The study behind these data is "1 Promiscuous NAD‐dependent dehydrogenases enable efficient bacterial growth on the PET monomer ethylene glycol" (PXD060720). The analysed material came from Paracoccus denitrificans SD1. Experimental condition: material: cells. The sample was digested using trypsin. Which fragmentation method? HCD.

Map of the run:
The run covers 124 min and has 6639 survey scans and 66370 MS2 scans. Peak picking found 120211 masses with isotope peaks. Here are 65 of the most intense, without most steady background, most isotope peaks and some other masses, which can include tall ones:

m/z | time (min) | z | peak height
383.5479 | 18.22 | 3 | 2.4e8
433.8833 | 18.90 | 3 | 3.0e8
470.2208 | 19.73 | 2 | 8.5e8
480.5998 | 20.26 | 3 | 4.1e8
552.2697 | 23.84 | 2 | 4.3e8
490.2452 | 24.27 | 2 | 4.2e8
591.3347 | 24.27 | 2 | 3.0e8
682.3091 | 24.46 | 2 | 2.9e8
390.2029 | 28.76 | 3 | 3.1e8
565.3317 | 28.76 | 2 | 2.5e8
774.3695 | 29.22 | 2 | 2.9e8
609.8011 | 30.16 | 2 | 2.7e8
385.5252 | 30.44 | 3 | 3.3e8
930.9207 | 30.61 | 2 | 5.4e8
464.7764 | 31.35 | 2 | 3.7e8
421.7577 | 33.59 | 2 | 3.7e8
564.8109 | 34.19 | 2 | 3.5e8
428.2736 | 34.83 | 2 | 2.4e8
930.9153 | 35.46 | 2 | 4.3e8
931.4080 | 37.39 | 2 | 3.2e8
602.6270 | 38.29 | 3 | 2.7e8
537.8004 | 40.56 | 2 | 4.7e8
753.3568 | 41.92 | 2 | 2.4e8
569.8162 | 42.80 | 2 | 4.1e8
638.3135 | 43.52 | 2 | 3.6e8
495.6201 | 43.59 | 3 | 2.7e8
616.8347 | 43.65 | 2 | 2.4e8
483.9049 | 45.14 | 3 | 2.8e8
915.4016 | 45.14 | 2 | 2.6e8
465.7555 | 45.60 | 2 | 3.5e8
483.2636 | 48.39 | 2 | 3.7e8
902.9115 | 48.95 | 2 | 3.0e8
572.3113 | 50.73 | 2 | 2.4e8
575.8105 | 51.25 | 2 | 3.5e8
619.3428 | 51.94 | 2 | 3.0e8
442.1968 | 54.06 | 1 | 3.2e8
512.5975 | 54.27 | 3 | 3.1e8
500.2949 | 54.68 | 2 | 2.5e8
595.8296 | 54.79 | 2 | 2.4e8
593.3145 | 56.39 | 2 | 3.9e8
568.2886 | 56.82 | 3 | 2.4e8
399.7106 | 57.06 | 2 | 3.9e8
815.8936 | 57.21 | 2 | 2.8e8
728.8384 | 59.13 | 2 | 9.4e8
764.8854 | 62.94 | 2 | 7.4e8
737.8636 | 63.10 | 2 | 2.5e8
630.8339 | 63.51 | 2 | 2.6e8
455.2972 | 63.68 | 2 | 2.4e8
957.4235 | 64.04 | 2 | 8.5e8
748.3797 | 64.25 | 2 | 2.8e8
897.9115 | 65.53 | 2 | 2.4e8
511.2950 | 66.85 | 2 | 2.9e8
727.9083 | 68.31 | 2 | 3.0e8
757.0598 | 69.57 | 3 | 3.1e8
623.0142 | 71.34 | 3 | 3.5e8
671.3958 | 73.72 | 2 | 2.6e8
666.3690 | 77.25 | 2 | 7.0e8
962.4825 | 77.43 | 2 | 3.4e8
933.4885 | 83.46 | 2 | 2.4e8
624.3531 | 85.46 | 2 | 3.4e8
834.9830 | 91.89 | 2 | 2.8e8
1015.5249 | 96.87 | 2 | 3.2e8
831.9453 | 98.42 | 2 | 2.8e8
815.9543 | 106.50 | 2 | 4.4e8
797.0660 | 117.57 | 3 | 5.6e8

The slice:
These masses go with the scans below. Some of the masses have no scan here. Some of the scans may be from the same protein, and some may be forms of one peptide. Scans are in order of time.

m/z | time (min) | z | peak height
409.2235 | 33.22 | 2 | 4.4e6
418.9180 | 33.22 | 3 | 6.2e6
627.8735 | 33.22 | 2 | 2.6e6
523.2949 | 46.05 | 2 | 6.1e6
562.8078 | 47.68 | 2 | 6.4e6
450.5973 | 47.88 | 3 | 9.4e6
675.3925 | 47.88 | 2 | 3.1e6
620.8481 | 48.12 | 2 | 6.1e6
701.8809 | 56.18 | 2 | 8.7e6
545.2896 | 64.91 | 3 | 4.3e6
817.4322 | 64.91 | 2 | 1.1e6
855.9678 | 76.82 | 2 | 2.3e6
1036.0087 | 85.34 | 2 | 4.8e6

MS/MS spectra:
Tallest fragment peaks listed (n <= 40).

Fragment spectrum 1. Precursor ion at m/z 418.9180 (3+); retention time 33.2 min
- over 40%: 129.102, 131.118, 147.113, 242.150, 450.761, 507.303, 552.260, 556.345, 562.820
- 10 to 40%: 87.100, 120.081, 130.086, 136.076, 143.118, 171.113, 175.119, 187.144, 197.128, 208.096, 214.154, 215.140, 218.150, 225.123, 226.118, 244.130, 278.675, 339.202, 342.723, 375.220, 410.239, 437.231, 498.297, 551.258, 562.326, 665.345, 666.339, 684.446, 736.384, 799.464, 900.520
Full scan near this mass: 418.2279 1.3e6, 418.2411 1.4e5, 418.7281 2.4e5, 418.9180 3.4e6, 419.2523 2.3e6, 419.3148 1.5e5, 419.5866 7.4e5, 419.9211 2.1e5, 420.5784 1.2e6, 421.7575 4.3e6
Peaks accounted for:
y1-H2O	129.102
y1-NH3	130.086
y1	147.113
int(LT-CO)	187.144
int(LT-H2O)	197.128
a2	214.154
int(LT)	215.140
y2	218.150
b2-NH3	225.123
int(PGA)	226.118
b2	242.150
int(DK)	244.130
y6++	278.675
int(PGAL)	339.202
y7++	342.723
int(PGALA)	410.239
y9++	450.761
y10-H2O++	498.297
y10++	507.303
y6	556.345
y11-H2O++	562.326
y11-NH3++	562.820
y7	684.446
y8	799.464
y9	900.520
Rank 1: LQLTDKPGALAK
Match confidence: firm
Other contenders: none

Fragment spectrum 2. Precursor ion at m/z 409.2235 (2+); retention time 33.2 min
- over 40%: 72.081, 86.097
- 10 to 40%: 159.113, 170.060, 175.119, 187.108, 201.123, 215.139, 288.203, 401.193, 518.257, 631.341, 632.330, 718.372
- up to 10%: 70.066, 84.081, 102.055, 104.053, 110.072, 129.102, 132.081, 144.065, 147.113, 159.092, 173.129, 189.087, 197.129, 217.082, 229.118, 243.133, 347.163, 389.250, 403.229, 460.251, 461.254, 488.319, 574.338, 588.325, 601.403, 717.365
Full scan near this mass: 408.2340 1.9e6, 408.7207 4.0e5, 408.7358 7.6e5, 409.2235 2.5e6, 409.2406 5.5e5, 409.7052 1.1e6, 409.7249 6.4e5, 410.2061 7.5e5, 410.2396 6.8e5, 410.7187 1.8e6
Peaks accounted for:
Imm-V	72.081
Imm-L/I	86.097
a2	159.113
int(SI-CO)	173.129
y1	175.119
b2	187.108
int(SI)	201.123
int(ID)	229.118
y2	288.203
y3	403.229
y4	518.257
y5	631.341
y6	718.372
Rank 1: VSIDDIR
Match confidence: fair
Other contenders: VSIDDLR (speculative)

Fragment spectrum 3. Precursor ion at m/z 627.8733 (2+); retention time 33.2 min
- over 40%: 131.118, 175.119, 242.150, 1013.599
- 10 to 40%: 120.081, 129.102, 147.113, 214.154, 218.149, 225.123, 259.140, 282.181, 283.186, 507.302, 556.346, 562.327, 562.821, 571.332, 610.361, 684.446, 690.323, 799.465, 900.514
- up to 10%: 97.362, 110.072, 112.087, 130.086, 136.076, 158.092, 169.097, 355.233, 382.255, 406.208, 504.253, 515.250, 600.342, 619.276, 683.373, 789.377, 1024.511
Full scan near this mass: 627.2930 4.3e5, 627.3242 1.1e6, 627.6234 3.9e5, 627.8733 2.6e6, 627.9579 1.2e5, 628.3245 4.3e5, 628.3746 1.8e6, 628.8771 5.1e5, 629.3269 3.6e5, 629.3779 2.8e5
Same neutral mass as scan 1, at another charge and at about the same time. The peaks in common include that scan's b2, y1, y2, y6, y7, y8, y9 and y10++.
Peaks accounted for:
y1-H2O	129.102
y1-NH3	130.086
y1	147.113
a2	214.154
y2	218.149
b2-NH3	225.123
b2	242.150
b3	355.233
y10++	507.302
y6	556.346
y11-H2O++	562.327
y11-NH3++	562.821
y11++	571.332
y7	684.446
y8	799.465
y9	900.514
y10	1013.599
Rank 1: LQLTDKPGALAK
Match confidence: firm
Other contenders: none

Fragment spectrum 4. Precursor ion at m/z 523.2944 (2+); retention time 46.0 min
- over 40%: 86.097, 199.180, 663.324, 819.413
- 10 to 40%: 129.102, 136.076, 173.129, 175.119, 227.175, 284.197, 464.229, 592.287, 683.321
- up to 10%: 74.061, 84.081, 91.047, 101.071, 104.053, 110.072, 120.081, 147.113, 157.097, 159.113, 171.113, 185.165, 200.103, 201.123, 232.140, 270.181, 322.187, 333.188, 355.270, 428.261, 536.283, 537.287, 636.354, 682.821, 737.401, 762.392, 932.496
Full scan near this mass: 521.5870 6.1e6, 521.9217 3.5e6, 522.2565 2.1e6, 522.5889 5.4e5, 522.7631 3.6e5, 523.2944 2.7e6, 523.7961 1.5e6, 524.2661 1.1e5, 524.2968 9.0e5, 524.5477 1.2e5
Peaks accounted for:
Imm-T	74.061
Imm-L/I	86.097
Imm-Q	101.071
Imm-M	104.053
int(GV-CO)	129.102
int(GV)	157.097
int(LG)	171.113
y1	175.119
a2	199.180
int(AQ)	200.103
b2	227.175
y2	232.140
int(LGV)	270.181
b3	284.197
y3	333.188
y4	464.229
y5	592.287
y6	663.324
y7	762.392
y8	819.413
y9	932.496
Rank 1: LLGVAQMTGR
Match confidence: firm
Other contenders: none

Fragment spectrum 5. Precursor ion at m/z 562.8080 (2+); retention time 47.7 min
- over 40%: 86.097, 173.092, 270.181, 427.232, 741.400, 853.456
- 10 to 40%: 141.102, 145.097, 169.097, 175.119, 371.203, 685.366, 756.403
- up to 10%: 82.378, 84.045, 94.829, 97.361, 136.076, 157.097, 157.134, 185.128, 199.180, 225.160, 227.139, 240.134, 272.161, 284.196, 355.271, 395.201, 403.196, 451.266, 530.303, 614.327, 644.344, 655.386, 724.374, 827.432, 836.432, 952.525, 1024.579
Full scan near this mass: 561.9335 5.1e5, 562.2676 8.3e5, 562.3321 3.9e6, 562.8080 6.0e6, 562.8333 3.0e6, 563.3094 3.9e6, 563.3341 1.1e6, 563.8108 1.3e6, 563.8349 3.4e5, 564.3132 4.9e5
Peaks accounted for:
Imm-L/I	86.097
Imm-Y	136.076
int(PA-CO)	141.102
a2	145.097
int(PA)	169.097
b2	173.092
y1	175.119
int(PAA)	240.134
b3	272.161
int(PAAY)	403.196
y7++	427.232
y3	451.266
y4	614.327
y5	685.366
y6	756.403
y7-NH3	836.432
y7	853.456
y8	952.525
Rank 1: TAVPAAYYIR
Match confidence: fair
Other contenders: TAVPAAYYLR (speculative)
Further peaks fit a co-eluting peptide: VGLLPNQINR/2 at m/z 562.33, with b2 157.097, b3 270.181, y4 530.303, y5 644.344, y6 741.400

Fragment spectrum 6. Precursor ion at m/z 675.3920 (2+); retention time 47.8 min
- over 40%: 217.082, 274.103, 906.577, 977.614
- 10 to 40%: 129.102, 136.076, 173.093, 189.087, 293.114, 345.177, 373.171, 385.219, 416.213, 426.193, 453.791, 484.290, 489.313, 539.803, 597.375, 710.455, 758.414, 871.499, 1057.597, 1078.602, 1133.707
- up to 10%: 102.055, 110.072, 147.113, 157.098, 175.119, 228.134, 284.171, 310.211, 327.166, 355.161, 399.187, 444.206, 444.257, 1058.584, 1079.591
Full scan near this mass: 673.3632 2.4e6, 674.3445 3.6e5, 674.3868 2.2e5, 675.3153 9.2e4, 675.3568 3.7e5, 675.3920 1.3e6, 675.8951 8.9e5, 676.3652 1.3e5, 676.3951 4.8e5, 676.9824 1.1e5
Peaks accounted for:
Imm-E	102.055
Imm-H	110.072
y1-H2O	129.102
y1	147.113
int(GV)	157.098
a2	189.087
b2	217.082
int(GVA)	228.134
b3	274.103
y2	284.171
int(PVL)	310.211
a4	345.177
b4-H2O	355.161
b4	373.171
y3	385.219
a5	416.213
b5-H2O	426.193
b5	444.206
y8++	453.791
y4	484.290
y9++	489.313
y5	597.375
y6	710.455
y8	906.577
y9	977.614
y11	1133.707
Rank 1: SEGVAPVLIVTHK
Match confidence: firm
Other contenders: none

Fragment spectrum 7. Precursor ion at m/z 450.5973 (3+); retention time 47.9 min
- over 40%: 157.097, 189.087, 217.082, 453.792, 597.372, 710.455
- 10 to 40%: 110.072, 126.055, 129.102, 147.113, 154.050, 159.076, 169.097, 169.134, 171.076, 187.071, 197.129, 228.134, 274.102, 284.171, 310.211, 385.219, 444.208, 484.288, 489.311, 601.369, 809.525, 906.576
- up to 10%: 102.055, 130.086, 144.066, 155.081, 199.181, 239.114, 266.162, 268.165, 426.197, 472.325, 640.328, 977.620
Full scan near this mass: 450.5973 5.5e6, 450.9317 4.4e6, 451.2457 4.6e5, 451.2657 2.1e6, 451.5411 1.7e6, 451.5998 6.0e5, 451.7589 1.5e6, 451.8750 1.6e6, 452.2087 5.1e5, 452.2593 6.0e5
The same neutral mass as scan 6, at another charge and at about the same time. The peaks in common include scan 6's y3, y4, y5, y6, y8, y8++, y9 and y9++.
Peaks accounted for:
Imm-E	102.055
Imm-H	110.072
y1-H2O	129.102
y1-NH3	130.086
y1	147.113
int(GV)	157.097
int(EG-CO)	159.076
int(AP)	169.097
int(PV-CO)	169.134
int(EG)	187.071
a2	189.087
int(PV)	197.129
b2	217.082
int(GVA)	228.134
int(TH)	239.114
y2-H2O	266.162
int(VAP)	268.165
b3	274.102
y2	284.171
int(PVL)	310.211
y3	385.219
b5-H2O	426.197
b5	444.208
y8++	453.792
y4	484.288
y9++	489.311
y5	597.372
b7	640.328
y6	710.455
y7	809.525
y8	906.576
y9	977.620
Rank 1: SEGVAPVLIVTHK
Match confidence: firm
Other contenders: none

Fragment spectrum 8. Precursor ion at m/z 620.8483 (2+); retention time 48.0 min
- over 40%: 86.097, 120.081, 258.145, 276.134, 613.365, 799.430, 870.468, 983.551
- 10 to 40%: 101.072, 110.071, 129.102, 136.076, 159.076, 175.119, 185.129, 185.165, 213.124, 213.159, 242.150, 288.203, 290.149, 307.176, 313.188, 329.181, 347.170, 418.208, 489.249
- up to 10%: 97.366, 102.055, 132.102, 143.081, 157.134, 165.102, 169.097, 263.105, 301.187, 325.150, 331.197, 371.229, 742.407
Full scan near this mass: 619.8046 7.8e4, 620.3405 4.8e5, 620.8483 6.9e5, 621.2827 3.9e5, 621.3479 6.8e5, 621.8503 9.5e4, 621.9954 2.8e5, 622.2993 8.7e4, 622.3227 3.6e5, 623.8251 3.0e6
Peaks accounted for:
Imm-L/I	86.097
Imm-E	102.055
int(IA-CO)	157.134
b2	159.076
y1	175.119
int(IA)	185.129
int(VI-CO)	185.165
int(VI)	213.159
int(IAG)	242.150
b3	258.145
y2	288.203
b4	371.229
y5	613.365
y6	742.407
y7	799.430
y8	870.468
y9	983.551
Rank 1: TGVIAGEPVELR
Match confidence: firm
Other contenders: none

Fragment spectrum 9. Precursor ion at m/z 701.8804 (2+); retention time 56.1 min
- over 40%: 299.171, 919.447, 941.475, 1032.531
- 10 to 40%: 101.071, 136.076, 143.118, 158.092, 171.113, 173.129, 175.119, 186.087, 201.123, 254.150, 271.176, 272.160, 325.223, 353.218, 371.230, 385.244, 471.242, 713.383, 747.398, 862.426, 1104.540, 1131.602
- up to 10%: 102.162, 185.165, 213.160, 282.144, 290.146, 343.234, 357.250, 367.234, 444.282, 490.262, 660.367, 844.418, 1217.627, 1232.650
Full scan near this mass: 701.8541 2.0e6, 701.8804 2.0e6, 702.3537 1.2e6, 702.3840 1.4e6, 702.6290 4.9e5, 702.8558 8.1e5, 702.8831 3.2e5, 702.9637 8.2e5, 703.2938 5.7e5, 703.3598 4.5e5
Peaks accounted for:
a2	143.118
y1-NH3	158.092
b2	171.113
int(TV-CO)	173.129
y1	175.119
int(VL-CO)	185.165
int(TV)	201.123
int(VL)	213.160
b3-H2O	254.150
b3	272.160
y2	290.146
a4	343.234
b4-H2O	353.218
b4	371.230
int(ATVL)	385.244
y4	490.262
y6	660.367
y7	747.398
y8-H2O	844.418
y8	862.426
y9	919.447
y10	1032.531
y11	1131.602
y12	1232.650
Rank 1: VATVLGDSGISIDR
Match confidence: firm
Other contenders: none
Further peaks fit a co-eluting peptide: NALYPMGPDSPIK/2 at m/z 701.85, with b2 186.087, b3 299.171, y3 357.250, y4 444.282, y7 713.383, y9 941.475, y10 1104.540, y11 1217.627

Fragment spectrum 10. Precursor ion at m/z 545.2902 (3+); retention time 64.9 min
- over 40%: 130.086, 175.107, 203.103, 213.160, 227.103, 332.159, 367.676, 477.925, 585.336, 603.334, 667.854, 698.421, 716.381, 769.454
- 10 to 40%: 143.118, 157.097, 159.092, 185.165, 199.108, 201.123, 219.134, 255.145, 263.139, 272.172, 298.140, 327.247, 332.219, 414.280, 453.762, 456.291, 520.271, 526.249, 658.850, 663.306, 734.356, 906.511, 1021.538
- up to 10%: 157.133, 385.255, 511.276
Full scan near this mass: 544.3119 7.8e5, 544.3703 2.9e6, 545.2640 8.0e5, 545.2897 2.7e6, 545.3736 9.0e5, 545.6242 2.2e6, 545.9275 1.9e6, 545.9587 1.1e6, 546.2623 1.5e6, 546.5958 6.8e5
Peaks accounted for:
a2	175.107
int(TP)	199.108
b2	203.103
int(PE)	227.103
y2-NH3	255.145
y2	272.172
int(PEA)	298.140
y3	385.255
y8++	453.762
y4	456.291
y13+++	477.925
y9++	511.276
int(PEAID)	526.249
y5	585.336
y11++	603.334
y12-H2O++	658.850
int(PEAIDH)	663.306
y12++	667.854
y6	698.421
y13++	716.381
y7	769.454
y8	906.511
y9	1021.538
Rank 1: TTPEAIDHAIEALPR
Match confidence: firm
Other contenders: none

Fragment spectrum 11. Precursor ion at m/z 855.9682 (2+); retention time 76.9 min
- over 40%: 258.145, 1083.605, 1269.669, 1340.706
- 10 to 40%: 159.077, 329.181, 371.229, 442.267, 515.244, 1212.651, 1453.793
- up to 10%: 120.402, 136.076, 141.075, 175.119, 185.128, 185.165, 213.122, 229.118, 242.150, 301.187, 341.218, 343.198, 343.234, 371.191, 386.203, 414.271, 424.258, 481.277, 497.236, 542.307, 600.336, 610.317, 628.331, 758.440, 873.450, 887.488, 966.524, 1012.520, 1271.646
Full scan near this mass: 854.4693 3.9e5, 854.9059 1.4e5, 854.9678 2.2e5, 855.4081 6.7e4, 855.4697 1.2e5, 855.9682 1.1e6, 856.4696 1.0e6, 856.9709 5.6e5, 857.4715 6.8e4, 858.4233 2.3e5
Relative to scan 8, the neutral mass is about 470.24 Da heavier. Recurring here: scan 8's b2, b3 and b4. Shifted by that mass: scan 8's y2 to 758.440 (y6 here), y5 to 1083.605 (y9 here), y6 to 1212.651 (y10 here), y7 to 1269.669 (y11 here), y8 to 1340.706 (y12 here).
Peaks accounted for:
b2	159.077
int(IA)	185.128
y2-H2O	229.118
int(IAG)	242.150
b3	258.145
int(GVIA)	341.218
a4	343.234
int(IAGE)	371.191
b4	371.229
a5	414.271
b5-H2O	424.258
b5	442.267
b6-H2O	481.277
y9++	542.307
a7	600.336
b7-H2O	610.317
b7	628.331
y6	758.440
y7	887.488
y9	1083.605
y10	1212.651
y11	1269.669
y12	1340.706
y13	1453.793
Rank 1: TGVIAGEPVELRIEEV
Match confidence: firm
Other contenders: none

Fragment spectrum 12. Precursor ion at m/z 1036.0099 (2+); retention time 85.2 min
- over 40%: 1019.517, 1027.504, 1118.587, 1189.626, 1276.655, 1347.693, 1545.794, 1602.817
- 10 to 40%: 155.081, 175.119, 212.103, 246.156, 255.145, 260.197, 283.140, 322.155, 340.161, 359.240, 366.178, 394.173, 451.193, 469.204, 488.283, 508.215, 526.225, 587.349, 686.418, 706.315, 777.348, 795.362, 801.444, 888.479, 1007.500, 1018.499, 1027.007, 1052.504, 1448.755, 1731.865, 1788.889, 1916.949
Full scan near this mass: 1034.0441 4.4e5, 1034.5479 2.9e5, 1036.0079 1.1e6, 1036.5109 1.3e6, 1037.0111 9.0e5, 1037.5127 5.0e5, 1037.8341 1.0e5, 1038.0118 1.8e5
Peaks accounted for:
b2	155.081
y1	175.119
b3	212.103
y2	246.156
a4	255.145
b4	283.140
b5-H2O	322.155
b5	340.161
y3	359.240
b6-H2O	451.193
b6	469.204
y4	488.283
b7-H2O	508.215
b7	526.225
y5	587.349
y6	686.418
b9-H2O	706.315
b10-H2O	777.348
b10	795.362
y7	801.444
y8	888.479
y21++	1007.500
y9	1019.517
precursor-H2O++	1027.007
precursor-NH3++	1027.504
b13	1052.504
y10	1118.587
y11	1189.626
y12	1276.655
y13	1347.693
y15	1545.794
y16	1602.817
y17	1731.865
y18	1788.889
y20	1916.949
Rank 1: GPGAGEGPTASAVMSDVVEIAR
Match confidence: firm
Other contenders: none

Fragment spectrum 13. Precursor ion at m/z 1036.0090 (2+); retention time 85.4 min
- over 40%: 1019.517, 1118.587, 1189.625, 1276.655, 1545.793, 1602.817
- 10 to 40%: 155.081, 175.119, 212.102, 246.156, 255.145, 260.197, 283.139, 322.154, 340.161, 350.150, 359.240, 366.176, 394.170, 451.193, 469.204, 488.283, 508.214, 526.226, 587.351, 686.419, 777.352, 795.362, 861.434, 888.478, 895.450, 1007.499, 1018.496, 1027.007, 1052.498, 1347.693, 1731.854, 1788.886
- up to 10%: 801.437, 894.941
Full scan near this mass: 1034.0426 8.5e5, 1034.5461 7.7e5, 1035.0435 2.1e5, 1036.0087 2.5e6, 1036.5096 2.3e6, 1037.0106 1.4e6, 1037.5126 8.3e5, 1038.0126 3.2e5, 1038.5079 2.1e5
The same precursor as scan 12 and at about the same time. Recurring here: that scan's y11, y12, y13, y15, y16, y17, y18 and y21++.
Peaks accounted for:
b2	155.081
y1	175.119
b3	212.102
y2	246.156
a4	255.145
b4	283.139
b5-H2O	322.154
b5	340.161
y3	359.240
b6-H2O	451.193
b6	469.204
y4	488.283
b7-H2O	508.214
b7	526.226
y5	587.351
y6	686.419
b10-H2O	777.352
b10	795.362
y8	888.478
y18++	894.941
y18++ iso1	895.450
y21++	1007.499
y9	1019.517
precursor-H2O++	1027.007
b13	1052.498
y10	1118.587
y11	1189.625
y12	1276.655
y13	1347.693
y15	1545.793
y16	1602.817
y17	1731.854
y18	1788.886
Rank 1: GPGAGEGPTASAVMSDVVEIAR
Match confidence: firm
Other contenders: none

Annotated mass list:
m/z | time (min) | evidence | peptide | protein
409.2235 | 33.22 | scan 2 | VSIDDIR (I or L uncertain) | Homoserine dehydrogenase (A1B8A1)
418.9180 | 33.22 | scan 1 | LQLTDKPGALAK | Homoserine dehydrogenase (A1B8A1)
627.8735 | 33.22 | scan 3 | LQLTDKPGALAK | Homoserine dehydrogenase (A1B8A1)
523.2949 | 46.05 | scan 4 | LLGVAQMTGR | Homoserine dehydrogenase (A1B8A1)
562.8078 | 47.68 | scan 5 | TAVPAAYYIR (I or L uncertain) | Homoserine dehydrogenase (A1B8A1)
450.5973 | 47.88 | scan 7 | SEGVAPVLIVTHK | Homoserine dehydrogenase (A1B8A1)
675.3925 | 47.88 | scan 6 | SEGVAPVLIVTHK | Homoserine dehydrogenase (A1B8A1)
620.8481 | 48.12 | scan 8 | TGVIAGEPVELR | Homoserine dehydrogenase (A1B8A1)
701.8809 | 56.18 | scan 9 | VATVLGDSGISIDR | Homoserine dehydrogenase (A1B8A1)
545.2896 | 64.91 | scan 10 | TTPEAIDHAIEALPR | Homoserine dehydrogenase (A1B8A1)
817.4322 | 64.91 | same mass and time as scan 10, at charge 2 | TTPEAIDHAIEALPR | Homoserine dehydrogenase (A1B8A1)
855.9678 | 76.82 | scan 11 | TGVIAGEPVELRIEEV | Homoserine dehydrogenase (A1B8A1)
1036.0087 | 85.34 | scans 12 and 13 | GPGAGEGPTASAVMSDVVEIAR | Homoserine dehydrogenase (A1B8A1)

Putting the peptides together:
- Scans 1, 2, 3, 4, 5, 6, 7, 8, 9, 10, 11, 12 and 13: 10 peptides of Homoserine dehydrogenase (Pden_3678, A1B8A1). These scans cover residues 241-247, 258-267, 308-329, 351-386 and 395-438 of its 438 residues.